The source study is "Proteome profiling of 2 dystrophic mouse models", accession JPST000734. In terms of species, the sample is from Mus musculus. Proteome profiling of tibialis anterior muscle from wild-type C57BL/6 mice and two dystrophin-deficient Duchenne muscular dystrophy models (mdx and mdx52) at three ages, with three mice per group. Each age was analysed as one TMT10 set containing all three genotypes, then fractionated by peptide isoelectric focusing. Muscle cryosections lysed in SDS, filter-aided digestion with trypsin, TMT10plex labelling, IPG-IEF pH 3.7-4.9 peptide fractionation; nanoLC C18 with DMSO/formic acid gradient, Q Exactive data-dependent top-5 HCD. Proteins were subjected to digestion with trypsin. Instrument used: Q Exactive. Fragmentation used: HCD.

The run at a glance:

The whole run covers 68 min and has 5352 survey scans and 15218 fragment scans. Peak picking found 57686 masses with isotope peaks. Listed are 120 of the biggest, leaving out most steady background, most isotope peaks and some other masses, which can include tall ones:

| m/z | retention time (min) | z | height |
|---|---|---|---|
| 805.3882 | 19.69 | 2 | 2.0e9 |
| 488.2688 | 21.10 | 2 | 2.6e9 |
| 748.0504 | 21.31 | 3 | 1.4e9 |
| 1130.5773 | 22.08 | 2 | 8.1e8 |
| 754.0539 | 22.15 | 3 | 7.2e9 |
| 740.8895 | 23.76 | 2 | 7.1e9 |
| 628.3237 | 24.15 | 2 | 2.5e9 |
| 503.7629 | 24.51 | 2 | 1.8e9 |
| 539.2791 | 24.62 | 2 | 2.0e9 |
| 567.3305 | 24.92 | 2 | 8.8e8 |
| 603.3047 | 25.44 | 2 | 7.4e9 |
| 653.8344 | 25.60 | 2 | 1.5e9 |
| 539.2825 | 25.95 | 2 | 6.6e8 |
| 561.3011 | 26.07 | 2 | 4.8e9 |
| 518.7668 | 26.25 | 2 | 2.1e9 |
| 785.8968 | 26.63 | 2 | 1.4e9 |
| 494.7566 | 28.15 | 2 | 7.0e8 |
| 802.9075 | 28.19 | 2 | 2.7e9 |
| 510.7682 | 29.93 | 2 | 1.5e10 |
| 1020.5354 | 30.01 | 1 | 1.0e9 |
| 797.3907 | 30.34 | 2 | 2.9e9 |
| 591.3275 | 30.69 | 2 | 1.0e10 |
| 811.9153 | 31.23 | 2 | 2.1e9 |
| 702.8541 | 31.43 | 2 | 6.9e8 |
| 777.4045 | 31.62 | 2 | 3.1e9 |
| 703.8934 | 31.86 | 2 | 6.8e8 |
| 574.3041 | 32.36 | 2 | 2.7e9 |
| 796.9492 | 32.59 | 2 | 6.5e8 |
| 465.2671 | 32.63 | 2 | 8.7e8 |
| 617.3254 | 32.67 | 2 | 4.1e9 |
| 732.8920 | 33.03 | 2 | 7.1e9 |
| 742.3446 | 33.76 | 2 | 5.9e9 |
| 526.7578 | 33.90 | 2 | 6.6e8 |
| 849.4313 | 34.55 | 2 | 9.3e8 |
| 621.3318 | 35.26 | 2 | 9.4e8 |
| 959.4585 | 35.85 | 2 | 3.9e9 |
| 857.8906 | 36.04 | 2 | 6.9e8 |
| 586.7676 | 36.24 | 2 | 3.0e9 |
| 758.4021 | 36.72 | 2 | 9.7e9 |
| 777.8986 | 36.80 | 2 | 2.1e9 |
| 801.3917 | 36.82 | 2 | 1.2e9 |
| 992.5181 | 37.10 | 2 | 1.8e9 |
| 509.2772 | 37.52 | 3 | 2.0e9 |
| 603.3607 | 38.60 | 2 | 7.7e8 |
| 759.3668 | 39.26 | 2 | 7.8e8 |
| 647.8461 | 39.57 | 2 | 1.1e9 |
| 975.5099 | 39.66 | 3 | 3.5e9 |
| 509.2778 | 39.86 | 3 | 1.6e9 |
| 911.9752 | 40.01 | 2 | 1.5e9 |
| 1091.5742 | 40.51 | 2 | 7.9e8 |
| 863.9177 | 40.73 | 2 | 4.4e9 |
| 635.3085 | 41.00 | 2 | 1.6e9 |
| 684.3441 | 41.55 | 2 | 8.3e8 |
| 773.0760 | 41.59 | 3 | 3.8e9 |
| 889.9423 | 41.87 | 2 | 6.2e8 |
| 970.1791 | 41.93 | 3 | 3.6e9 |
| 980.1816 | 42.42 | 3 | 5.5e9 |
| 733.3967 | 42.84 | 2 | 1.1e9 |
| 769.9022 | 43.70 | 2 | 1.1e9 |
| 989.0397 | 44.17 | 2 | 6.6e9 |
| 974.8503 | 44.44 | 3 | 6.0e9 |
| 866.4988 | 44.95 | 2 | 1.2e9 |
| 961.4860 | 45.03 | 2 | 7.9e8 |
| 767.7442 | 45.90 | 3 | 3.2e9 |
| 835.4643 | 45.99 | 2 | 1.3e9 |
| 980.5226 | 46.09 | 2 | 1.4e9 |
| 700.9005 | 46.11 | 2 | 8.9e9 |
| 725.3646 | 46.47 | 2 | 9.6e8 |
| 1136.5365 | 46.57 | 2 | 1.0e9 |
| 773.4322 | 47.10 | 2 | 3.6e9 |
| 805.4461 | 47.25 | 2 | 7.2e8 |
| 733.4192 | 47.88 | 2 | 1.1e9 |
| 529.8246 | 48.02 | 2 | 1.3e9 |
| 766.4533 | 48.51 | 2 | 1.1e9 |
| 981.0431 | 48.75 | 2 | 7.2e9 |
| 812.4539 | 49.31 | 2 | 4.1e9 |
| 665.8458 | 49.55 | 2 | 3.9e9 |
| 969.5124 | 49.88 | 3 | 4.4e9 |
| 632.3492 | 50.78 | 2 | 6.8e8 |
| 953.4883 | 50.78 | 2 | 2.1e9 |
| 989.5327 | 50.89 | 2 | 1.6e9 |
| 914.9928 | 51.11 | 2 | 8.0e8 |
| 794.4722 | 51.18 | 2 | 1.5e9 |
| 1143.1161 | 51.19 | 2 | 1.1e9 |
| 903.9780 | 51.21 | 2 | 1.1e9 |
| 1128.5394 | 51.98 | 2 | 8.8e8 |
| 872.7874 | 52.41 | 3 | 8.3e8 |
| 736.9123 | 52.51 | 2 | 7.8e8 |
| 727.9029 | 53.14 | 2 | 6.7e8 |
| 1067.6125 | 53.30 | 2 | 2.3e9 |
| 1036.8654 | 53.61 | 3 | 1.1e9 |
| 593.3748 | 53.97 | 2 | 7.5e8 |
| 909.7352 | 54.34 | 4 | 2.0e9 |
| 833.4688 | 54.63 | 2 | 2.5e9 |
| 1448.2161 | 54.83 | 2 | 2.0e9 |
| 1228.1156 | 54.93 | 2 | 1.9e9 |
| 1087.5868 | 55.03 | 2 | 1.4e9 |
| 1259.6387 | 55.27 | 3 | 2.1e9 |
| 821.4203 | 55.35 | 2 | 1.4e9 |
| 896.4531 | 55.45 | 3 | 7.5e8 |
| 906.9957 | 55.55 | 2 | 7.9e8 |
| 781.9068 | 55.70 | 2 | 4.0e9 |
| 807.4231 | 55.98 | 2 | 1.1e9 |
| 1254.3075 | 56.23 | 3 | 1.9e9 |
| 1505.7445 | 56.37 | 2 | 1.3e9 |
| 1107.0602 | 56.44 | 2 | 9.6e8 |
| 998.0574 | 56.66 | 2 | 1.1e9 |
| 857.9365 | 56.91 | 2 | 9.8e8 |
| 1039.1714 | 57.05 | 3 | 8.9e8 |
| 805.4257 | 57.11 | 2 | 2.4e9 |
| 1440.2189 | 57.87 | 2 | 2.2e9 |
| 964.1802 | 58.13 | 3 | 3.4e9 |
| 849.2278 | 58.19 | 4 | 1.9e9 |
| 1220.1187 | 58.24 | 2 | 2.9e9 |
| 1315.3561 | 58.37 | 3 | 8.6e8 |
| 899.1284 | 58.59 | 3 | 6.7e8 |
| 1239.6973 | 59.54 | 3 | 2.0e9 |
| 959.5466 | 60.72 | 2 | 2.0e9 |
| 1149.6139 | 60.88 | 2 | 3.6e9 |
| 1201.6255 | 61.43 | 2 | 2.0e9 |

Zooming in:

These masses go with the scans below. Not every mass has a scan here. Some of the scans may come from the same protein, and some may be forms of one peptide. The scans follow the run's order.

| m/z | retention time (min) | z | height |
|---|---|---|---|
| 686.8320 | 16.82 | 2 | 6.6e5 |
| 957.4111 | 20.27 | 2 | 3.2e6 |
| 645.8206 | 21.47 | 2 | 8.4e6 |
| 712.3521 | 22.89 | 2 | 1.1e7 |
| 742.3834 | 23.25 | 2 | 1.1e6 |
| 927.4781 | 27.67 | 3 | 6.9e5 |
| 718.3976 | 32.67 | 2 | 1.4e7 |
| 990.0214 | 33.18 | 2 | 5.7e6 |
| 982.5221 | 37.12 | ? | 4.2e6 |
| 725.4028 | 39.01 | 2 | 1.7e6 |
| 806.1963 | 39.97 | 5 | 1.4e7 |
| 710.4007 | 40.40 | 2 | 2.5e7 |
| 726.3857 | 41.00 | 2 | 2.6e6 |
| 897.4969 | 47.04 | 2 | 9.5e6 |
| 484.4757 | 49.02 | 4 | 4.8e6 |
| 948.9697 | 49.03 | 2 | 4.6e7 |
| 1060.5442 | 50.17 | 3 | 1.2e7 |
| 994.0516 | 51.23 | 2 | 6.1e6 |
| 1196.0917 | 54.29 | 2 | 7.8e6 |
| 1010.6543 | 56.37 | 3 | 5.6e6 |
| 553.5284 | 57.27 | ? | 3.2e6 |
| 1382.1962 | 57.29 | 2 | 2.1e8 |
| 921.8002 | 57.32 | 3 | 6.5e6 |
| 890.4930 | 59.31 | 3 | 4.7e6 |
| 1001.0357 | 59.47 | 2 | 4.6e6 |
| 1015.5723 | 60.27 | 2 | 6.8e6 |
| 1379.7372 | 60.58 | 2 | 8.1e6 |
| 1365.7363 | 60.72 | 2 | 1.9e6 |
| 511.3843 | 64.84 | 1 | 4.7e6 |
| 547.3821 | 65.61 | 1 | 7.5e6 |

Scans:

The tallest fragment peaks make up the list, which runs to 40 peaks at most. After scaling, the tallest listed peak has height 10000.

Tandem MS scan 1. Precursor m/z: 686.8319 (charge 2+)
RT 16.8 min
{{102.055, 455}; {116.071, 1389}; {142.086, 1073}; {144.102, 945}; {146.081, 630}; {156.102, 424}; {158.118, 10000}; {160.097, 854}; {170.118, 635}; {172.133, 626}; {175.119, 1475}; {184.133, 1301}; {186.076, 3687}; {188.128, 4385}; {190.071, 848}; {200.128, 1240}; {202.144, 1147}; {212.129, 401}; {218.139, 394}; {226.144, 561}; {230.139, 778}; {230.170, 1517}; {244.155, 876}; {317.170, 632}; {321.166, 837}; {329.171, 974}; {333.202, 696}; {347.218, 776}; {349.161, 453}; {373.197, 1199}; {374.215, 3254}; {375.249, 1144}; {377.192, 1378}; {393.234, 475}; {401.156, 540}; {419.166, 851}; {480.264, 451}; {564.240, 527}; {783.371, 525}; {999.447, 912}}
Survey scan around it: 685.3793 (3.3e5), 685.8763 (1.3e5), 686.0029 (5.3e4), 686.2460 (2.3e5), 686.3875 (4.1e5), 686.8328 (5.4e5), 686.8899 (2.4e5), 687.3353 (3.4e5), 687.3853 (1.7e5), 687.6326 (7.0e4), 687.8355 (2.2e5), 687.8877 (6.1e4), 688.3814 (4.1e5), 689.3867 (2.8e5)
Peptide matches:
* [TMT6plex]-YSSSETN[Deamidated]AQR (70%)
Assignments: 102.055 is immonium E, 175.119 is y1, 230.170 is cleaved tag, 374.215 is y3, 393.234 is b1, 480.264 is b2, 783.371 is b5, 999.447 is b7

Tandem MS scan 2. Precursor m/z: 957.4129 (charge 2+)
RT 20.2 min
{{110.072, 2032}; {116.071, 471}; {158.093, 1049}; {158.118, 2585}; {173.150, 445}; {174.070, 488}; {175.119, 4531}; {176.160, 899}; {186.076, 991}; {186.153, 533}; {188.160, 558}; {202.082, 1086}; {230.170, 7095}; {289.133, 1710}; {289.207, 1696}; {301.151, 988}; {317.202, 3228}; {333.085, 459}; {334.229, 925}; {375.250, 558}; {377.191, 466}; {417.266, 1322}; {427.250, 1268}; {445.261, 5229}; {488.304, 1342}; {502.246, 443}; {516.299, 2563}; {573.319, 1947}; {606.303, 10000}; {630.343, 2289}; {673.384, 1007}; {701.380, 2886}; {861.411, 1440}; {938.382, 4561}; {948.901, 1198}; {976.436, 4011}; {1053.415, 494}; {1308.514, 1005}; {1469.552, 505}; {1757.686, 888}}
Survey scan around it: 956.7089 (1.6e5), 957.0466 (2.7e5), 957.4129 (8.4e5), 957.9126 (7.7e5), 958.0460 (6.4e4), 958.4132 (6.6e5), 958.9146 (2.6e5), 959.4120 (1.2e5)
Peptide matches:
* [TMT6plex]-SQAGGAC[Carbamidomethyl]DC[Carbamidomethyl]GDSNVMR (99%)
Assignments: 158.093 is y1-NH3, 175.119 is y1, 202.082 is internal SN, 230.170 is cleaved tag, 289.133 is y2-NH3, 289.207 is a1, 301.151 is internal SNV, 317.202 is b1, 333.085 is internal DC[Carbamidomethyl]G, 417.266 is a2, 427.250 is b2-H2O, 445.261 is b2, 488.304 is a3, 502.246 is y4-NH3, 516.299 is b3, 573.319 is b4, 606.303 is y5, 630.343 is b5, 673.384 is a6, 701.380 is b6, 861.411 is b7, 938.382 is y8, 948.901 is precursor-NH3^2, 976.436 is b8, 1053.415 is y9, 1308.514 is b11, 1469.552 is y14

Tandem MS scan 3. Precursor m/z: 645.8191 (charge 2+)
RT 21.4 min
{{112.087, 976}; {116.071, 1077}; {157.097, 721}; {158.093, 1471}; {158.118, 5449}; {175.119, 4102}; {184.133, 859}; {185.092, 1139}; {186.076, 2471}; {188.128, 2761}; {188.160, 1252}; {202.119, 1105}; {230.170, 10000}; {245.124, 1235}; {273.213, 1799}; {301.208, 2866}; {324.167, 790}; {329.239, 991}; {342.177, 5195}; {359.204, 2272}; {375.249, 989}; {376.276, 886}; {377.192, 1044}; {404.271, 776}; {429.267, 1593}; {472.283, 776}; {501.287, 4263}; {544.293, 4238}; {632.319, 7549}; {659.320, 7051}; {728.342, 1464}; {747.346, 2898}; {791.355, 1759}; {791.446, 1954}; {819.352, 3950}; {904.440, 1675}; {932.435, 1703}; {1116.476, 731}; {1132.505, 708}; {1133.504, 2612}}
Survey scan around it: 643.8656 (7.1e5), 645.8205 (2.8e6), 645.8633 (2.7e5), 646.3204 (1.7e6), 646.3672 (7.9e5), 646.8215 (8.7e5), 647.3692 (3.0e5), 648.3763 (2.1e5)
Peptide matches:
* [TMT6plex]-AQDDC[Carbamidomethyl]LPSR (99%)
Assignments: 112.087 is immonium R-NH3, 157.097 is internal PS-CO, 158.093 is y1-NH3, 175.119 is y1, 185.092 is internal PS, 230.170 is cleaved tag, 245.124 is y2-NH3, 273.213 is a1, 301.208 is b1, 342.177 is y3-NH3, 359.204 is y3, 429.267 is b2, 472.283 is y4, 544.293 is b3, 632.319 is y5, 659.320 is b4, 747.346 is y6, 791.355 is a5, 819.352 is b5, 904.440 is a6, 932.435 is b6

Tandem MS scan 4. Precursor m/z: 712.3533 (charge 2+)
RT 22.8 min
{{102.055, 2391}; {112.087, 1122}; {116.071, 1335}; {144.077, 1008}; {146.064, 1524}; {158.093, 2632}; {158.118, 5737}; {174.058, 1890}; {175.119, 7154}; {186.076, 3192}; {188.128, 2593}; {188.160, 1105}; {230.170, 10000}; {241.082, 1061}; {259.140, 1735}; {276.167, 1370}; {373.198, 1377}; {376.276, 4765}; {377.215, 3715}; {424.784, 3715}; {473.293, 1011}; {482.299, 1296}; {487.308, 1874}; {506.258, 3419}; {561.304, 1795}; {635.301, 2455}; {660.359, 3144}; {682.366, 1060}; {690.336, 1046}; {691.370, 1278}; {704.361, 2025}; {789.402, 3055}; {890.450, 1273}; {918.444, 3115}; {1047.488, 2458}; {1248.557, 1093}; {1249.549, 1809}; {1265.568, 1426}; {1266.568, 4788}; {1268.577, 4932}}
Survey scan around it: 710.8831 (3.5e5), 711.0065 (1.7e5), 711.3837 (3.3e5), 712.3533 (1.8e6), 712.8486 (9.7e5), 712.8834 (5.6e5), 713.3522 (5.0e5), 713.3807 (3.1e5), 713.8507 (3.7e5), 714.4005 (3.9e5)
Peptide matches:
* [Acetyl]-MEK[TMT6plex]EEETTR (99%)
Assignments: 102.055 is immonium E, 112.087 is immonium R-NH3, 146.064 is a1, 158.093 is y1-NH3, 174.058 is b1, 175.119 is y1, 230.170 is cleaved tag, 259.140 is y2-NH3, 276.167 is y2, 377.215 is y3, 506.258 is y4, 561.304 is y7^2, 635.301 is y5, 660.359 is b3, 789.402 is b4, 890.450 is a5, 918.444 is b5, 1047.488 is b6

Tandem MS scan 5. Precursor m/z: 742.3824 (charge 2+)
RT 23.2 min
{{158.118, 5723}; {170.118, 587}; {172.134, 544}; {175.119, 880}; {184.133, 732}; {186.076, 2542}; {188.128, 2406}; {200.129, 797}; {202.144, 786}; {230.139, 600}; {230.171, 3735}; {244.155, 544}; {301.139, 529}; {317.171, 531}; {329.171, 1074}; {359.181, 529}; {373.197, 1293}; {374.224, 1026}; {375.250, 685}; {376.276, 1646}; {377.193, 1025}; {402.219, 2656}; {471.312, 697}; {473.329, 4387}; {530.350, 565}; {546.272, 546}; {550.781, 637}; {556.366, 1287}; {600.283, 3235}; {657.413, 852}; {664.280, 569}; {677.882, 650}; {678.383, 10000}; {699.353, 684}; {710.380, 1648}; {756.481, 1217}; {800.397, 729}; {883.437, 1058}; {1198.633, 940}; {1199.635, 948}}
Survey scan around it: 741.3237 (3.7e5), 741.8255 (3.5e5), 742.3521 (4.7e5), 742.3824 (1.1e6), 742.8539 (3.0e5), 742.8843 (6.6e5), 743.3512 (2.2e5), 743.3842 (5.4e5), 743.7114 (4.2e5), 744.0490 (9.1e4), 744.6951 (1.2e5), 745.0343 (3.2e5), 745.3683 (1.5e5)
Peptide matches:
* [TMT6plex]-GDM[Oxidation]DVTM[Oxidation]PK[TMT6plex] (99%)
Assignments: 230.171 is cleaved tag, 374.224 is a2, 376.276 is y1, 402.219 is b2, 473.329 is y2, 556.366 is y3-CH4SO, 600.283 is b4-CH4SO, 657.413 is y4-CH4SO, 664.280 is b4, 699.353 is b5-CH4SO, 710.380 is precursor-CH4SO^2, 756.481 is y5-CH4SO, 800.397 is b6-CH4SO

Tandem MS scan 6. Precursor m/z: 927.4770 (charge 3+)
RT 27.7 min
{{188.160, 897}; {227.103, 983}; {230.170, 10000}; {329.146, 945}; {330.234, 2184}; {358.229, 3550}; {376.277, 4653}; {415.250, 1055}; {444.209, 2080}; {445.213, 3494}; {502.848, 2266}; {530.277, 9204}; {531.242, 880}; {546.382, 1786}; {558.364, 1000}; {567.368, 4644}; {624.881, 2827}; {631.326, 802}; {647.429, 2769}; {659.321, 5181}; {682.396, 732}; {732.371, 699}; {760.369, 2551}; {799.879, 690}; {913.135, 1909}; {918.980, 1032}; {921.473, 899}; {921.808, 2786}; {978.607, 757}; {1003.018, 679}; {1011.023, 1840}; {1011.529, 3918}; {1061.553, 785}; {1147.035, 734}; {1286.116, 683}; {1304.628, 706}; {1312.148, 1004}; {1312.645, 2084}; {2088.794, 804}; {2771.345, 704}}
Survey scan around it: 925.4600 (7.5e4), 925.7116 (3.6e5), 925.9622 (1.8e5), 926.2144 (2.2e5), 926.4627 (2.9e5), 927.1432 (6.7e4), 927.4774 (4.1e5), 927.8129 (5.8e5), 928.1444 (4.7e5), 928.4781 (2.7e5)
Peptide matches:
* [TMT6plex]-QGDETPSTNNGSDDEK[TMT6plex]TGLK[TMT6plex] (99%)
Assignments: 230.170 is cleaved tag, 330.234 is a1, 358.229 is b1, 376.277 is y1, 415.250 is b2, 502.848 is y5^2, 530.277 is b3, 546.382 is y3, 558.364 is y6-H2O^2, 567.368 is y6^2, 624.881 is y7^2, 631.326 is a4, 647.429 is y4, 659.321 is b4, 682.396 is y8^2, 732.371 is a5, 760.369 is b5, 918.980 is y13^2, 921.473 is precursor-H2O^3, 921.808 is precursor-NH3^3, 1011.023 is y15^2, 1011.529 is y15^2+i, 1061.553 is y16^2

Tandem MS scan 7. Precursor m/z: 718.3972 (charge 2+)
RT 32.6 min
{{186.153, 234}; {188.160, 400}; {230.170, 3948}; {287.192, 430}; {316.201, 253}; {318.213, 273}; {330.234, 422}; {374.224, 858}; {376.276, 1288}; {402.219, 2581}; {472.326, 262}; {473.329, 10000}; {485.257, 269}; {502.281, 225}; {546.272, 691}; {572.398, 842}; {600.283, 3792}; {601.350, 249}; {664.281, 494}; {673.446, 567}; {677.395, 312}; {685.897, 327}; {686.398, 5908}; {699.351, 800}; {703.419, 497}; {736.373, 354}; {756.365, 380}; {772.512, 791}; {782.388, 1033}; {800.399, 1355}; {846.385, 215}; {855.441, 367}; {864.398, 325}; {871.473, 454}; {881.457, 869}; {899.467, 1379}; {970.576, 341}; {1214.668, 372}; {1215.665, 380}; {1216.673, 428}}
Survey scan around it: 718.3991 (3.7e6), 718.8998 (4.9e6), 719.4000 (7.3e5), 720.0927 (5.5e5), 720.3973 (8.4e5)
Peptide matches:
* [TMT6plex]-GDM[Oxidation]DVTVPK[TMT6plex] (99%)
Assignments: 230.170 is cleaved tag, 287.192 is b1, 374.224 is a2, 376.276 is y1, 402.219 is b2, 473.329 is y2, 485.257 is b3-CH4SO, 572.398 is y3, 600.283 is b4-CH4SO, 664.281 is b4, 673.446 is y4, 686.398 is precursor-CH4SO^2, 699.351 is b5-CH4SO, 772.512 is y5, 800.399 is b6-CH4SO, 846.385 is b6-H2O, 864.398 is b6, 899.467 is b7-CH4SO, 970.576 is y7-CH4SO

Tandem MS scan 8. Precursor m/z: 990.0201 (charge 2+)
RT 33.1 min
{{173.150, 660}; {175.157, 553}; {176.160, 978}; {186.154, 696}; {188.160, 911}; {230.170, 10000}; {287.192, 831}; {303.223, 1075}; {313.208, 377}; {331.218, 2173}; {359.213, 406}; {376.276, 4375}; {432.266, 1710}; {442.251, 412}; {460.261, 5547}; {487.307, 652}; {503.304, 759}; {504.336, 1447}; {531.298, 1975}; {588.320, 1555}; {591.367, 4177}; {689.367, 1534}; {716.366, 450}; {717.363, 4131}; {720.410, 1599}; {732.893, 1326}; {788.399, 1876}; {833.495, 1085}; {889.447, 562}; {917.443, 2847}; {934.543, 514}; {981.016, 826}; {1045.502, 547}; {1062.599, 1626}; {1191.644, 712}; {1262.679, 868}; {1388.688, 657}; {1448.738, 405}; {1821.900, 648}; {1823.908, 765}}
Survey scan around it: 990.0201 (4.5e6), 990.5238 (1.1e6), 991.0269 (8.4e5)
Peptide matches:
* [TMT6plex]-TEAGEAEAGTLESQK[TMT6plex] (99%)
Assignments: 230.170 is cleaved tag, 303.223 is a1, 331.218 is b1, 376.276 is y1, 432.266 is a2, 442.251 is b2-H2O, 460.261 is b2, 487.307 is y2-NH3, 503.304 is a3, 504.336 is y2, 531.298 is b3, 588.320 is b4, 591.367 is y3, 689.367 is a5, 716.366 is y12-NH3^2, 717.363 is b5, 720.410 is y4, 788.399 is b6, 833.495 is y5, 889.447 is a7, 917.443 is b7, 934.543 is y6, 981.016 is precursor-H2O^2, 1045.502 is b9, 1062.599 is y8, 1191.644 is y9, 1262.679 is y10, 1388.688 is b12, 1448.738 is y12

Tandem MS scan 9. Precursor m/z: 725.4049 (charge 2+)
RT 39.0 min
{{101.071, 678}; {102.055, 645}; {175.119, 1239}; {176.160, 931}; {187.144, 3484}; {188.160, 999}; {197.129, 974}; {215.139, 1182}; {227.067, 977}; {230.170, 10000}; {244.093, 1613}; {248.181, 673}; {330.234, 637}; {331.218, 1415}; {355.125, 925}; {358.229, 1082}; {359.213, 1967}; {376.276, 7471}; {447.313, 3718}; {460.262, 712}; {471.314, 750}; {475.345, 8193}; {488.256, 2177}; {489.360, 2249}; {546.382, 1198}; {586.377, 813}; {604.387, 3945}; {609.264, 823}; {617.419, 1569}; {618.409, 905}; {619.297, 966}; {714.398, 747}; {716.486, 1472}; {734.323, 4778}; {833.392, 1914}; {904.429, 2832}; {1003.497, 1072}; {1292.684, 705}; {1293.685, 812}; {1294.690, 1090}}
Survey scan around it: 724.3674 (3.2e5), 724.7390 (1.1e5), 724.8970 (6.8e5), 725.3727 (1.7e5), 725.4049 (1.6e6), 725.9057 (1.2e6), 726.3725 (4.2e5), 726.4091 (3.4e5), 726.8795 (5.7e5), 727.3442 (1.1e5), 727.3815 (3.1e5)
Peptide matches:
* [TMT6plex]-EEMDVAVAK[TMT6plex] (99%)
Assignments: 102.055 is immonium E, 230.170 is cleaved tag, 331.218 is a1, 359.213 is b1, 376.276 is y1, 447.313 is y2, 460.262 is a2, 488.256 is b2, 546.382 is y3, 617.419 is y4, 619.297 is b3, 716.486 is y5, 734.323 is b4, 833.392 is b5, 904.429 is b6, 1003.497 is b7

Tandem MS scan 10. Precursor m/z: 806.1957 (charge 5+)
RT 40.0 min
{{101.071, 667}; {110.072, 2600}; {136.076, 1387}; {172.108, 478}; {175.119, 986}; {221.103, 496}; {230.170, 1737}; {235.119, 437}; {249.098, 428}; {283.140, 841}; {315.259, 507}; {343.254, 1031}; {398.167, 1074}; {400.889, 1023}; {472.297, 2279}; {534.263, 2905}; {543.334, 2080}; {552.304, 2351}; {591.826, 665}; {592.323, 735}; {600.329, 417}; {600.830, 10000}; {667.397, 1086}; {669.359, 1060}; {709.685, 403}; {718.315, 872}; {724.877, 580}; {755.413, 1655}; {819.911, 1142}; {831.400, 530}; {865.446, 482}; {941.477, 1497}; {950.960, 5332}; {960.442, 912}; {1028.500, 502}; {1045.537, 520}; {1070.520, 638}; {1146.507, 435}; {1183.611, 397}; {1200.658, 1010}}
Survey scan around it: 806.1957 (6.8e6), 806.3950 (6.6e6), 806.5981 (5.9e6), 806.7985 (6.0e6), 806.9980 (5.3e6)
Peptide matches:
* [TMT6plex]-LEAPDADELPRSDFDPGQDTYQHPPK[TMT6plex]DSSGQR (90%)
Assignments: 101.071 is immonium Q, 110.072 is immonium H, 136.076 is immonium Y, 175.119 is y1, 230.170 is cleaved tag, 235.119 is internal HP, 283.140 is internal PGQ, 315.259 is a1, 343.254 is b1, 398.167 is internal DPGQ, 400.889 is y9^3, 472.297 is b2, 534.263 is y5, 543.334 is b3, 552.304 is y8^2, 591.826 is y9-H2O^2, 592.323 is y9-NH3^2, 600.830 is y9^2, 667.397 is internal PPK[TMT6plex]D, 669.359 is y10^2, 709.685 is y17^3, 718.315 is internal PRSDFD, 724.877 is y11-NH3^2, 755.413 is b5, 819.911 is b13^2, 865.446 is y13^2, 941.477 is b7, 950.960 is b15^2, 1070.520 is b8, 1183.611 is b9, 1200.658 is y9

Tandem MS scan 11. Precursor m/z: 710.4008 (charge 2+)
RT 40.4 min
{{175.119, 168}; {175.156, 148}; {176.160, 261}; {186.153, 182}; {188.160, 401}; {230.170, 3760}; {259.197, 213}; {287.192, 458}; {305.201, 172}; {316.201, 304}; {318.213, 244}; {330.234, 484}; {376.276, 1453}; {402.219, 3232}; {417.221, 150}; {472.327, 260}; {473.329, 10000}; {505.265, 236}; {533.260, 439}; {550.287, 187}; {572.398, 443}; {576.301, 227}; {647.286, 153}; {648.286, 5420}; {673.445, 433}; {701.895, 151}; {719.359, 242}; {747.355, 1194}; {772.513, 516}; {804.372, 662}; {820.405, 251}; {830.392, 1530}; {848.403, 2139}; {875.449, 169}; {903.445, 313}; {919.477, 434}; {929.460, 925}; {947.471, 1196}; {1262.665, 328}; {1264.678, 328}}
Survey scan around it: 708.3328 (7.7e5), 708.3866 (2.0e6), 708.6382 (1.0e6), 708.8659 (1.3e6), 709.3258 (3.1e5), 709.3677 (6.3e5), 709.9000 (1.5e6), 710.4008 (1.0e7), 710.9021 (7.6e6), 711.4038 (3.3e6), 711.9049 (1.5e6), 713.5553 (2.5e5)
Relative to scan 7, the neutral mass is about 15.99 Da lighter. The peaks in common include scan 7's b1, b2, y1, y2, y3, y4 and y5. Shifted by that mass: that scan's b4 to 648.286, b6 to 848.403.
Peptide matches:
* [TMT6plex]-GDMDVTVPK[TMT6plex] (99%)
Assignments: 230.170 is cleaved tag, 259.197 is a1, 287.192 is b1, 376.276 is y1, 402.219 is b2, 473.329 is y2, 505.265 is a3, 533.260 is b3, 572.398 is y3, 648.286 is b4, 673.445 is y4, 719.359 is a5, 747.355 is b5, 772.513 is y5, 820.405 is a6, 830.392 is b6-H2O, 848.403 is b6, 919.477 is a7, 929.460 is b7-H2O, 947.471 is b7

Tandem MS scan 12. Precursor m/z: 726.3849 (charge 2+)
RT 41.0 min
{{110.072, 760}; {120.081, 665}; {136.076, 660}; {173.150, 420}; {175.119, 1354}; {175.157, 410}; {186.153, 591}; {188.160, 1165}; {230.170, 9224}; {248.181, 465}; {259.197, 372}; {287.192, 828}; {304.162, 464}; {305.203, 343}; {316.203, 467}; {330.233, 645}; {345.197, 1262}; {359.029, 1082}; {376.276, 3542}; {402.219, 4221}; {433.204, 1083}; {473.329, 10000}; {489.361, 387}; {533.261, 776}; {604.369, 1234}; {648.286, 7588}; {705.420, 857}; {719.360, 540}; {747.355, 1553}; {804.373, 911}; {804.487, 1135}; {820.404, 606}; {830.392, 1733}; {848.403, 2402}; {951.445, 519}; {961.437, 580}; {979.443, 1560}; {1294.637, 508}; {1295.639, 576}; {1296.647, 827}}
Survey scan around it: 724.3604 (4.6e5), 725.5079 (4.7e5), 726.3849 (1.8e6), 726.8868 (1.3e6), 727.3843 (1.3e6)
Against scan 5, this peptide measures about 31.99 Da lighter. The peaks in common include scan 5's b2, y1 and y2.
Peptide matches:
* [TMT6plex]-GDMDVTMPK[TMT6plex] (99%)
Assignments: 230.170 is cleaved tag, 259.197 is a1, 287.192 is b1, 376.276 is y1, 402.219 is b2, 473.329 is y2, 533.261 is b3, 604.369 is y3, 648.286 is b4, 705.420 is y4, 719.360 is a5, 747.355 is b5, 804.487 is y5, 820.404 is a6, 830.392 is b6-H2O, 848.403 is b6, 951.445 is a7, 961.437 is b7-H2O, 979.443 is b7

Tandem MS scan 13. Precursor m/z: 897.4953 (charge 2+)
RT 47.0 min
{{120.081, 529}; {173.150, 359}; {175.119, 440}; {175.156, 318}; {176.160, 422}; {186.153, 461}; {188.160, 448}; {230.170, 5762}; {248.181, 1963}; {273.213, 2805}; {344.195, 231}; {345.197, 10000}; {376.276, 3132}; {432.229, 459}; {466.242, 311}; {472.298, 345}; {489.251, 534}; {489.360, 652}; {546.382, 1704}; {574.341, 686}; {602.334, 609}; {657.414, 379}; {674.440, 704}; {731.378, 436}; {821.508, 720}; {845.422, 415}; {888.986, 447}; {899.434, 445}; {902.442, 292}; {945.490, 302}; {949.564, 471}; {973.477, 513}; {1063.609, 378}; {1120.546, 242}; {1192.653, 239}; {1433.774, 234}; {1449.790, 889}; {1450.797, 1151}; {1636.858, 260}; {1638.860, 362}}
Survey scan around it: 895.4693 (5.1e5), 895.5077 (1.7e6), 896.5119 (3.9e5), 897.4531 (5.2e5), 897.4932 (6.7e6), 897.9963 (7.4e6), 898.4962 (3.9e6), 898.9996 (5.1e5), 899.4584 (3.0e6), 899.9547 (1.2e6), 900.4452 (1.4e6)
Peptide matches:
* [TMT6plex]-N[Deamidated]SGIENGAFQGLK[TMT6plex] (99%)
Assignments: 120.081 is immonium F, 230.170 is cleaved tag, 345.197 is b1, 376.276 is y1, 432.229 is b2, 489.251 is b3, 489.360 is y2, 546.382 is y3, 574.341 is a4, 602.334 is b4, 657.414 is y4-NH3, 674.440 is y4, 731.378 is b5, 821.508 is y5, 845.422 is b6, 888.986 is precursor-NH3^2, 902.442 is b7, 945.490 is a8, 949.564 is y7, 973.477 is b8, 1063.609 is y8, 1120.546 is b9, 1192.653 is y9, 1449.790 is y12, 1450.797 is y12+i

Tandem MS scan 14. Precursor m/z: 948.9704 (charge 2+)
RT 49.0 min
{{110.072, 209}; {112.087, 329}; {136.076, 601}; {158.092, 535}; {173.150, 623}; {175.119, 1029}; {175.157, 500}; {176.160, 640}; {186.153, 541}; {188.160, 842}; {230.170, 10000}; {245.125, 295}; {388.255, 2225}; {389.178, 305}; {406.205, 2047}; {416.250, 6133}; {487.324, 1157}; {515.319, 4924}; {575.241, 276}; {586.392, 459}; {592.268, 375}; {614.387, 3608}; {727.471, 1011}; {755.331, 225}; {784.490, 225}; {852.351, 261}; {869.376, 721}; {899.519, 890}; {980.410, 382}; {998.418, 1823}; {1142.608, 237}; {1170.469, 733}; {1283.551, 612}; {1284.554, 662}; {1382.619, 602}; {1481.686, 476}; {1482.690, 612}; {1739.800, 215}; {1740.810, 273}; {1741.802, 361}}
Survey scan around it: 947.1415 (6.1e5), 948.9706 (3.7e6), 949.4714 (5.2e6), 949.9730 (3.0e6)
Peptide matches:
* [TMT6plex]-WVVIGDENYGEGSSR (99%)
Assignments: 112.087 is immonium R-NH3, 136.076 is immonium Y, 158.092 is y1-NH3, 175.119 is y1, 230.170 is cleaved tag, 245.125 is y2-NH3, 388.255 is a1, 389.178 is y4-NH3, 406.205 is y4, 416.250 is b1, 487.324 is a2, 515.319 is b2, 575.241 is y6-NH3, 586.392 is a3, 592.268 is y6, 614.387 is b3, 727.471 is b4, 755.331 is y7, 784.490 is b5, 852.351 is y8-NH3, 869.376 is y8, 899.519 is b6, 980.410 is y9-H2O, 998.418 is y9, 1142.608 is b8, 1170.469 is y11, 1283.551 is y12, 1284.554 is y12+i, 1382.619 is y13, 1481.686 is y14, 1482.690 is y14+i

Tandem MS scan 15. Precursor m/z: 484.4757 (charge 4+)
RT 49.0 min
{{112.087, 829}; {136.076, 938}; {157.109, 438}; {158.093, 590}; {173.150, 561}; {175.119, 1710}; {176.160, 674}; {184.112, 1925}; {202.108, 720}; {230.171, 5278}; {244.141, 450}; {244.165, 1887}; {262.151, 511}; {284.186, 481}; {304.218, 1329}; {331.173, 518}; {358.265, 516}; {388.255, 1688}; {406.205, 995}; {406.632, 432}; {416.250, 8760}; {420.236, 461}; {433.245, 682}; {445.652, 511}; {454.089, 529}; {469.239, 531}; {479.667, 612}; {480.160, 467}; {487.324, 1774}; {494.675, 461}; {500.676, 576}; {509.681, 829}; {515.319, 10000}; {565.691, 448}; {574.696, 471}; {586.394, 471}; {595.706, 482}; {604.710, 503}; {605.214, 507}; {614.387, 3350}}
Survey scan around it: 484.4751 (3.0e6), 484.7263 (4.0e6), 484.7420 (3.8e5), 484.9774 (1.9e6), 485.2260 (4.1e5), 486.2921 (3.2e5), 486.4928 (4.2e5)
Against scan 14, this peptide measures about 37.95 Da heavier. The peaks in common include scan 14's b1, b2, b3, y1 and y4.
Peptide matches:
* [TMT6plex]-WVVIGDENYGEGSSR with a calcium ion in place of two protons (+37.947 Da); the site is not settled (90%)
Assignments: 112.087 is immonium R-NH3, 136.076 is immonium Y, 157.109 is y1-H2O, 158.093 is y1-NH3, 175.119 is y1, 230.171 is cleaved tag, 244.141 is y2-H2O, 262.151 is y2, 331.173 is y3-H2O, 388.255 is a1, 406.205 is y4, 416.250 is b1, 454.089 is internal GDE[Cation:Ca]N, 487.324 is a2, 509.681 is y9-H2O^2, 515.319 is b2, 586.394 is a3, 595.706 is y11-H2O^2, 604.710 is y11^2, 605.214 is y11^2+i, 614.387 is b3

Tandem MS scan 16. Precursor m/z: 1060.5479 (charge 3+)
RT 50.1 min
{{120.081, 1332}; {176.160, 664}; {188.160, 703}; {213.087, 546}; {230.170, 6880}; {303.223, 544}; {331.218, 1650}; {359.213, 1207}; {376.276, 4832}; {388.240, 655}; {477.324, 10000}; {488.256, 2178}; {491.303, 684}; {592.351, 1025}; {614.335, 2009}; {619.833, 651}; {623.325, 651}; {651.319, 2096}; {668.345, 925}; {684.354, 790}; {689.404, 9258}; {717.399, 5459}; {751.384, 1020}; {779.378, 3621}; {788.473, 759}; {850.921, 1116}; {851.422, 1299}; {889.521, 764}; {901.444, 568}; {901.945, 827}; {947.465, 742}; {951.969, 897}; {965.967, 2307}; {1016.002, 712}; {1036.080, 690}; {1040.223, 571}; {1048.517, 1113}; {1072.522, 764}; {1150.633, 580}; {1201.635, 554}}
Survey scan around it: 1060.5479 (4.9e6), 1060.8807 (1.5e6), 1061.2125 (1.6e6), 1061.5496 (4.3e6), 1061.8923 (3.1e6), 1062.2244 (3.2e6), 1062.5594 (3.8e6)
Peptide matches:
* [TMT6plex]-TGPEIREPEEFGETEVGGFTVPDTK[TMT6plex] (99%)
Assignments: 120.081 is immonium F, 213.087 is internal PD, 230.170 is cleaved tag, 303.223 is a1, 331.218 is b1, 376.276 is y1, 388.240 is b2, 477.324 is y2, 592.351 is y3, 614.335 is b4, 619.833 is b9^2, 684.354 is b10^2, 689.404 is y4, 788.473 is y5, 850.921 is b13^2, 851.422 is b13^2+i, 889.521 is y6, 901.444 is b14^2, 901.945 is b14^2+i, 965.967 is b15^2, 1072.522 is b18^2, 1150.633 is y9

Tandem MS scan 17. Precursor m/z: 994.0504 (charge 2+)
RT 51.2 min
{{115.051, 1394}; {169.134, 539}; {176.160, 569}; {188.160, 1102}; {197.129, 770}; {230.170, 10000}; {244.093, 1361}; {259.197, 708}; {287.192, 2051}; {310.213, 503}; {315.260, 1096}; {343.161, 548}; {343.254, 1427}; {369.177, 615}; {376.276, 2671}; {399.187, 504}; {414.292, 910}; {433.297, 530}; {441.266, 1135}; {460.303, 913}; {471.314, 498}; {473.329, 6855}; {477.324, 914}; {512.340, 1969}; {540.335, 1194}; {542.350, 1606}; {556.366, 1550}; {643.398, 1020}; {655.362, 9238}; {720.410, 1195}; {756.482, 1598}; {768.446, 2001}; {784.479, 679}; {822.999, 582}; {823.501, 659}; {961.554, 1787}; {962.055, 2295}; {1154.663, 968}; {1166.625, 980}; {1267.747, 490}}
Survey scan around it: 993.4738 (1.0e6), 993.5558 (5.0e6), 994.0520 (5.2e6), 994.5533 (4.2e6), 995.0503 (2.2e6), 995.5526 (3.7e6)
Peptide matches:
* [TMT6plex]-GPGVDLPSVDLSM[Oxidation]PK[TMT6plex] at M+1 (90%)
Assignments: 230.170 is cleaved tag, 259.197 is a1, 287.192 is b1, 369.177 is internal PGVD, 376.276 is y1, 399.187 is internal PSVD, 441.266 is b3, 473.329 is y2, 512.340 is a4, 540.335 is b4, 556.366 is y3-CH4SO, 643.398 is y4-CH4SO, 655.362 is b5, 756.482 is y5-CH4SO, 768.446 is b6, 961.554 is precursor-CH4SO^2, 962.055 is precursor-CH4SO^2+i, 1154.663 is y9-CH4SO, 1166.625 is b10, 1267.747 is y10-CH4SO

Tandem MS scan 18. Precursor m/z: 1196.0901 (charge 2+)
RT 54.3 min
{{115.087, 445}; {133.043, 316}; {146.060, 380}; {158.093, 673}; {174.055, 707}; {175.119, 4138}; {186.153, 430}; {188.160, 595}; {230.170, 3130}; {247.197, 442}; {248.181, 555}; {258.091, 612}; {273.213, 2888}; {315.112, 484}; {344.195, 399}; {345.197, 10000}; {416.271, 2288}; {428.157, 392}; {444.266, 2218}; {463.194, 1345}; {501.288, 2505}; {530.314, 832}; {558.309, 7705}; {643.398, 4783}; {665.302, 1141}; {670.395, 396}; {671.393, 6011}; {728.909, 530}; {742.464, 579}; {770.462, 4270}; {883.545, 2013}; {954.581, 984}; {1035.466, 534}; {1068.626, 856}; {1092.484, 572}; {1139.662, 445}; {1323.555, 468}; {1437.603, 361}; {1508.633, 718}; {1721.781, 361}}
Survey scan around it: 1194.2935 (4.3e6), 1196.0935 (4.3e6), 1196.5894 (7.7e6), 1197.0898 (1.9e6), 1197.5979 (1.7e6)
Peptide matches:
* [TMT6plex]-DVGGIVLANAC[Carbamidomethyl]GPC[Carbamidomethyl]IGQW[Trp->Kynurenin]DR (85%)
Assignments: 133.043 is immonium C(cam), 158.093 is y1-NH3, 175.119 is y1, 230.170 is cleaved tag, 258.091 is internal PC[Carbamidomethyl], 315.112 is internal C[Carbamidomethyl]GP, 345.197 is b1, 416.271 is a2, 444.266 is b2, 463.194 is y3-NH3, 501.288 is b3, 530.314 is a4, 558.309 is b4, 643.398 is a5, 665.302 is y5, 671.393 is b5, 742.464 is a6, 770.462 is b6, 883.545 is b7, 954.581 is b8, 1035.466 is y8, 1068.626 is b9, 1092.484 is y9, 1139.662 is b10, 1323.555 is y11, 1437.603 is y12, 1508.633 is y13

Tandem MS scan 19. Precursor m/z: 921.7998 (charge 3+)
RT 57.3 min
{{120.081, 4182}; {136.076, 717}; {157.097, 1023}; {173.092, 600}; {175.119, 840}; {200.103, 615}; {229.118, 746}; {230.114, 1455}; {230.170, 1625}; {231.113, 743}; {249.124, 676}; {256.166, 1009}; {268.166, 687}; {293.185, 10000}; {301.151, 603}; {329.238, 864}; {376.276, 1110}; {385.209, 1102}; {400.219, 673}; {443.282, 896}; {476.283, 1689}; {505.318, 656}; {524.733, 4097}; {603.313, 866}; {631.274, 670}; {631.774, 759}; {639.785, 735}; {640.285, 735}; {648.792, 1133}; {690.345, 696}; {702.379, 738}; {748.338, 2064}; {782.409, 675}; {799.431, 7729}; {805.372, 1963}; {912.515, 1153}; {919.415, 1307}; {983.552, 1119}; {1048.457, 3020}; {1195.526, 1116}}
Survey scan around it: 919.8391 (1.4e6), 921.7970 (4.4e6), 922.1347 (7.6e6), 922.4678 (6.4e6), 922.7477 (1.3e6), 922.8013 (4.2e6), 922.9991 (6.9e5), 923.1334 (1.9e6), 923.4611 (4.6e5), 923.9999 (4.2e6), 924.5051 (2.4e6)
Peptide matches:
* [TMT6plex]-VNC[Carbamidomethyl]SDNEFTQALTAAIPPESLTR (99%)
Assignments: 120.081 is immonium F, 173.092 is internal TA, 175.119 is y1, 200.103 is internal QA, 230.114 is internal TQ, 230.170 is cleaved tag, 231.113 is internal FT-H2O, 249.124 is internal FT, 256.166 is internal AAI, 301.151 is internal TQA, 329.238 is b1, 400.219 is y7^2, 443.282 is b2, 476.283 is y4, 603.313 is b3, 690.345 is b4, 702.379 is y6, 782.409 is y7-NH3, 799.431 is y7, 805.372 is b5, 912.515 is y8, 919.415 is b6, 983.552 is y9, 1048.457 is b7, 1195.526 is b8

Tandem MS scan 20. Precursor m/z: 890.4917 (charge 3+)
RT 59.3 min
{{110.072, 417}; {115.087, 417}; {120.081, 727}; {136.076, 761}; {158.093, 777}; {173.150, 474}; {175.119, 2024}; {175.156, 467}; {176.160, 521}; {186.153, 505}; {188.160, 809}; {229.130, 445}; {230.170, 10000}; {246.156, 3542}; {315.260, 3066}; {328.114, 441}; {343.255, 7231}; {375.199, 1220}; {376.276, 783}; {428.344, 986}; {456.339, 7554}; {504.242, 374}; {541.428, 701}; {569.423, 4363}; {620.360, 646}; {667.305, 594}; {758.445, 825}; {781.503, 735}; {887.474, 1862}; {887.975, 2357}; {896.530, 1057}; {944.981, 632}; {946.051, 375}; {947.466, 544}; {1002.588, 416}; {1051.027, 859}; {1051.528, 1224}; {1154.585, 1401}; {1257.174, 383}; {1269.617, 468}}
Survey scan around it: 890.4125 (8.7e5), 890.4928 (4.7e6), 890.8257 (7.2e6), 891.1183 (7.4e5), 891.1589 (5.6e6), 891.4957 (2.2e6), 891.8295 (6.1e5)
Peptide matches:
* [TMT6plex]-LLLPDDFK[TMT6plex]DFNLLYEEAR (99%)
Assignments: 120.081 is immonium F, 136.076 is immonium Y, 158.093 is y1-NH3, 175.119 is y1, 229.130 is y2-NH3, 230.170 is cleaved tag, 246.156 is y2, 315.260 is a1, 328.114 is internal PDD, 343.255 is b1, 375.199 is y3, 428.344 is a2, 456.339 is b2, 504.242 is y4, 541.428 is a3, 569.423 is b3, 620.360 is internal DFK[TMT6plex], 667.305 is y5, 758.445 is b9^2, 781.503 is b5, 887.474 is y12^2, 887.975 is y12^2+i, 896.530 is b6, 944.981 is y13^2, 947.466 is internal PDDFK[TMT6plex]D, 1051.027 is y15^2, 1051.528 is y15^2+i, 1154.585 is y9, 1269.617 is y10

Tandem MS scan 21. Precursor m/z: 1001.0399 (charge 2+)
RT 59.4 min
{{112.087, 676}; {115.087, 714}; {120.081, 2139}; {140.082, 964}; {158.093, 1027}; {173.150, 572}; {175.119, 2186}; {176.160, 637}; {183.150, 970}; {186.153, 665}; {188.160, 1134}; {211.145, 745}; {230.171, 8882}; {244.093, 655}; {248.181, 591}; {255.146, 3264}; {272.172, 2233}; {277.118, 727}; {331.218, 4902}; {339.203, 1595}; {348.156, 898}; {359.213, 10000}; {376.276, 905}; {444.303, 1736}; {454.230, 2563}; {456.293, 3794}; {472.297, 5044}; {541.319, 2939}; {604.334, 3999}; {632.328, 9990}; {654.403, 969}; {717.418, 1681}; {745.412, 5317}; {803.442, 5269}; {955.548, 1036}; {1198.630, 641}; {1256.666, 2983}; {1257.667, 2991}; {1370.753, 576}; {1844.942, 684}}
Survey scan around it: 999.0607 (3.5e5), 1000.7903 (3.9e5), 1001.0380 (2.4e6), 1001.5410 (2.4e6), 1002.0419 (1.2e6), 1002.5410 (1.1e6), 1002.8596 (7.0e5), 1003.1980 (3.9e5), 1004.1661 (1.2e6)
Peptide matches:
* [TMT6plex]-ELC[Carbamidomethyl]LPLQDAFEALPR (99%)
Assignments: 112.087 is immonium R-NH3, 120.081 is immonium F, 158.093 is y1-NH3, 175.119 is y1, 183.150 is internal LP-CO, 211.145 is internal LP, 230.171 is cleaved tag, 244.093 is internal QD, 255.146 is y2-NH3, 272.172 is y2, 277.118 is internal FE, 331.218 is a1, 339.203 is internal PLQ, 348.156 is internal AFE, 359.213 is b1, 444.303 is a2, 454.230 is internal PLQD, 456.293 is y4, 472.297 is b2, 604.334 is a3, 632.328 is b3, 717.418 is a4, 745.412 is b4, 803.442 is y7, 955.548 is b6, 1198.630 is b8, 1256.666 is y11, 1257.667 is y11+i

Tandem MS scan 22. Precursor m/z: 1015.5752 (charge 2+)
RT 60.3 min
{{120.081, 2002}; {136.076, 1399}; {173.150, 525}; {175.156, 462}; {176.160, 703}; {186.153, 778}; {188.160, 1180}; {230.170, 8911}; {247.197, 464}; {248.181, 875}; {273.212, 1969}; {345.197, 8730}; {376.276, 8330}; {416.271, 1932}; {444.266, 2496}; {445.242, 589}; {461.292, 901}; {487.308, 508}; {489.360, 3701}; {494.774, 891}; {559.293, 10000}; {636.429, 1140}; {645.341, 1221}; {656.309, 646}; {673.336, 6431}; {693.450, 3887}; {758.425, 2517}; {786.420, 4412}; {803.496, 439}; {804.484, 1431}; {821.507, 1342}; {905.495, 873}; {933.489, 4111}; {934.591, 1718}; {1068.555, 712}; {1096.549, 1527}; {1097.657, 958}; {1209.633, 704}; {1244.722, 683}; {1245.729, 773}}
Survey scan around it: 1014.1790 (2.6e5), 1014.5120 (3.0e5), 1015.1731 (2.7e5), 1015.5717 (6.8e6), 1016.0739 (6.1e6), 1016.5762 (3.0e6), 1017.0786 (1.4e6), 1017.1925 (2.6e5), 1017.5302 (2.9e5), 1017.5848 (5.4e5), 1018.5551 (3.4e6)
Peptide matches:
* [TMT6plex]-DVDNLFYLQGFLK[TMT6plex] (99%)
Assignments: 120.081 is immonium F, 136.076 is immonium Y, 230.170 is cleaved tag, 345.197 is b1, 376.276 is y1, 416.271 is a2, 444.266 is b2, 489.360 is y2, 559.293 is b3, 636.429 is y3, 645.341 is a4, 656.309 is b4-NH3, 673.336 is b4, 693.450 is y4, 758.425 is a5, 786.420 is b5, 804.484 is y5-NH3, 821.507 is y5, 905.495 is a6, 933.489 is b6, 934.591 is y6, 1068.555 is a7, 1096.549 is b7, 1097.657 is y7, 1209.633 is b8, 1244.722 is y8, 1245.729 is y8+i

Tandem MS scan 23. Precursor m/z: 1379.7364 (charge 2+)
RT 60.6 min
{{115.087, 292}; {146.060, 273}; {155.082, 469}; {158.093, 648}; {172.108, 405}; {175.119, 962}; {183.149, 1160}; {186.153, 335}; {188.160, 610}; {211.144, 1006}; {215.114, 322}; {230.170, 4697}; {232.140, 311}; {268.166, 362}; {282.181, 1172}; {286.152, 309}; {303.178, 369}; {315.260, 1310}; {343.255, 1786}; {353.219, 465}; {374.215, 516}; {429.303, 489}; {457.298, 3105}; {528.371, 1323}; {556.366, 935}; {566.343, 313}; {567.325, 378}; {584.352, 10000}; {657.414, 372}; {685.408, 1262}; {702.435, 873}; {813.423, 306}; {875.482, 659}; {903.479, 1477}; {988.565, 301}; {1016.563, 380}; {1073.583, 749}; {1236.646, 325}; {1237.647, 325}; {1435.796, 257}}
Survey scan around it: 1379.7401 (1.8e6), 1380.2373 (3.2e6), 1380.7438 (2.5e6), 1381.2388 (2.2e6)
Peptide matches:
* [TMT6plex]-LNVEW[Dioxidation]LGYSPGLLLENDPLAAGR (90%)
Assignments: 155.082 is internal PG, 158.093 is y1-NH3, 175.119 is y1, 183.149 is internal PL-CO, 211.144 is internal PL, 215.114 is y2-NH3, 230.170 is cleaved tag, 232.140 is y2, 268.166 is internal PGL, 282.181 is internal PLA, 286.152 is y3-NH3, 303.178 is y3, 315.260 is a1, 343.255 is b1, 353.219 is internal PLAA, 374.215 is y4, 429.303 is a2, 457.298 is b2, 528.371 is a3, 556.366 is b3, 567.325 is y6-NH3, 584.352 is y6, 657.414 is a4, 685.408 is b4, 813.423 is y8, 875.482 is a5, 903.479 is b5, 988.565 is a6, 1016.563 is b6, 1073.583 is b7, 1236.646 is b8, 1237.647 is b8+i, 1435.796 is y14

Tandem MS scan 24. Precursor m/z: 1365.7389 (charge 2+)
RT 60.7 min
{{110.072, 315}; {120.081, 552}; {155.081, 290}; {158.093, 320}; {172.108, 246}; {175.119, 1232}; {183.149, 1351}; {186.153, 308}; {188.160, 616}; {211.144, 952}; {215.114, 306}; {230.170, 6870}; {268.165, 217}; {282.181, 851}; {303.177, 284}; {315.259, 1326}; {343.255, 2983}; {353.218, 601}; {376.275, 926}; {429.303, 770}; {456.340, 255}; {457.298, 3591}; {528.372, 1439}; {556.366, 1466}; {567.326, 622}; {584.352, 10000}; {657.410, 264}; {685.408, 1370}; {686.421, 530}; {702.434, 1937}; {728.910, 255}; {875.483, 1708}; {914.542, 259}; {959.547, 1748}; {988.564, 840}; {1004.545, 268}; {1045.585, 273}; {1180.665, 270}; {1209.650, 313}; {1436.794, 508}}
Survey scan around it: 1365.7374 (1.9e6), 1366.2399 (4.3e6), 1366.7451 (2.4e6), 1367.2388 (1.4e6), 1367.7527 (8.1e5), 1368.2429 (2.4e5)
Peptide matches:
* [TMT6plex]-LNVEW[Trp->Kynurenin]LGYSPGLLLENDPLAAGR (40%)
Assignments: 155.081 is internal PG, 158.093 is y1-NH3, 175.119 is y1, 183.149 is internal PL-CO, 211.144 is internal PL, 215.114 is y2-NH3, 230.170 is cleaved tag, 268.165 is internal PGL, 282.181 is internal PLA, 303.177 is y3, 315.259 is a1, 343.255 is b1, 353.218 is internal PLAA, 429.303 is a2, 457.298 is b2, 528.372 is a3, 556.366 is b3, 567.326 is y6-NH3, 584.352 is y6, 657.410 is a4, 685.408 is b4, 875.483 is b5, 988.564 is b6, 1045.585 is b7

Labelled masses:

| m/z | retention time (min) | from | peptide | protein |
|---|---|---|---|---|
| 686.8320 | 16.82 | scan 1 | [TMT6plex]-YSSSETN[Deamidated]AQR (uncertain) | Cpt1b, if the peptide is right |
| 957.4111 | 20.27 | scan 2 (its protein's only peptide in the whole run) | [TMT6plex]-SQAGGAC[Carbamidomethyl]DC[Carbamidomethyl]GDSNVMR | Ubr3 (rests on one peptide) |
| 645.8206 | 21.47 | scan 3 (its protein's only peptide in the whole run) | [TMT6plex]-AQDDC[Carbamidomethyl]LPSR | Hrg (rests on one peptide) |
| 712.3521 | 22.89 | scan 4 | [Acetyl]-MEK[TMT6plex]EEETTR | Ahnak |
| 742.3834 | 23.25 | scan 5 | [TMT6plex]-GDM[Oxidation]DVTM[Oxidation]PK[TMT6plex] | Ahnak |
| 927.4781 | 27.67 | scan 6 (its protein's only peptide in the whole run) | [TMT6plex]-QGDETPSTNNGSDDEK[TMT6plex]TGLK[TMT6plex] | Rabgap1 (rests on one peptide) |
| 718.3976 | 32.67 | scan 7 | [TMT6plex]-GDM[Oxidation]DVTVPK[TMT6plex] | Ahnak |
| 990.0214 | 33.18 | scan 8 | [TMT6plex]-TEAGEAEAGTLESQK[TMT6plex] | Ehbp1l1 |
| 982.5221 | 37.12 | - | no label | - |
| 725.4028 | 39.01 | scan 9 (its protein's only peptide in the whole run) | [TMT6plex]-EEMDVAVAK[TMT6plex] | Coasy (rests on one peptide) |
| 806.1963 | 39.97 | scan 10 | [TMT6plex]-LEAPDADELPRSDFDPGQDTYQHPPK[TMT6plex]DSSGQR | Aco2 |
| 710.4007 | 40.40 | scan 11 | [TMT6plex]-GDMDVTVPK[TMT6plex] | Ahnak |
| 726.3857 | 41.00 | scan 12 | [TMT6plex]-GDMDVTMPK[TMT6plex] | Ahnak |
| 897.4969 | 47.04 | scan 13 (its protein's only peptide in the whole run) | [TMT6plex]-N[Deamidated]SGIENGAFQGLK[TMT6plex] | Dcn (rests on one peptide) |
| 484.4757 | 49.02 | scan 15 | [TMT6plex]-WVVIGDENYGEGSSR + a calcium ion in place of two protons (+37.947 Da) (site open) | Aco2 |
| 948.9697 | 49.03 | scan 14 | [TMT6plex]-WVVIGDENYGEGSSR | Aco2 |
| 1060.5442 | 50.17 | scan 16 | [TMT6plex]-TGPEIREPEEFGETEVGGFTVPDTK[TMT6plex] | Ehbp1l1 |
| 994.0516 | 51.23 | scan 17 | [TMT6plex]-GPGVDLPSVDLSM[Oxidation]PK[TMT6plex] at M+1 | Ahnak |
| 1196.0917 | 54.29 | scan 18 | [TMT6plex]-DVGGIVLANAC[Carbamidomethyl]GPC[Carbamidomethyl]IGQW[Trp->Kynurenin]DR | Aco2 |
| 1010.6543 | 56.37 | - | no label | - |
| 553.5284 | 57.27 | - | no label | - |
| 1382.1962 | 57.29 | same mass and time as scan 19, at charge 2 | [TMT6plex]-VNC[Carbamidomethyl]SDNEFTQALTAAIPPESLTR | Immt |
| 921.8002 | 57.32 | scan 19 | [TMT6plex]-VNC[Carbamidomethyl]SDNEFTQALTAAIPPESLTR | Immt |
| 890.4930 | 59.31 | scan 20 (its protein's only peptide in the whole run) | [TMT6plex]-LLLPDDFK[TMT6plex]DFNLLYEEAR | Kctd15 (rests on one peptide) |
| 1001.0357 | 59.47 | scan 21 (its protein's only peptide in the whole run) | [TMT6plex]-ELC[Carbamidomethyl]LPLQDAFEALPR | Cnst (rests on one peptide) |
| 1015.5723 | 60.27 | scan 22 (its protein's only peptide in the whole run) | [TMT6plex]-DVDNLFYLQGFLK[TMT6plex] | Dennd4b (rests on one peptide) |
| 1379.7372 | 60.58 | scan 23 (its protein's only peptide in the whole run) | [TMT6plex]-LNVEW[Dioxidation]LGYSPGLLLENDPLAAGR | Vma21 (rests on one peptide) |
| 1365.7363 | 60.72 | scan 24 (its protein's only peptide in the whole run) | [TMT6plex]-LNVEW[Trp->Kynurenin]LGYSPGLLLENDPLAAGR (only a guess) | Vma21, if the peptide is right (rests on one peptide) |
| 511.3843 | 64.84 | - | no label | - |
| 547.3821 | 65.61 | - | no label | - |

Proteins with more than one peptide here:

- Scans 4, 5, 7, 11, 12 and 17: 4 peptides of AHNAK nucleoprotein (Ahnak, E9Q616). These scans cover residues 1-9, 1210-1218, 1781-1789 and 5062-5076 of its 5656 residues.
- Scans 8 and 16: 2 peptides of EH domain-binding protein 1-like protein 1 (Ehbp1l1, Q99MS7). These scans cover residues 637-661 and 695-709 of its 1716 residues.
- Scans 10, 14, 15 and 18: 3 peptides of Aconitate hydratase, mitochondrial (Aco2, Q99KI0). These scans cover residues 438-457, 524-555 and 657-671 of its 780 residues.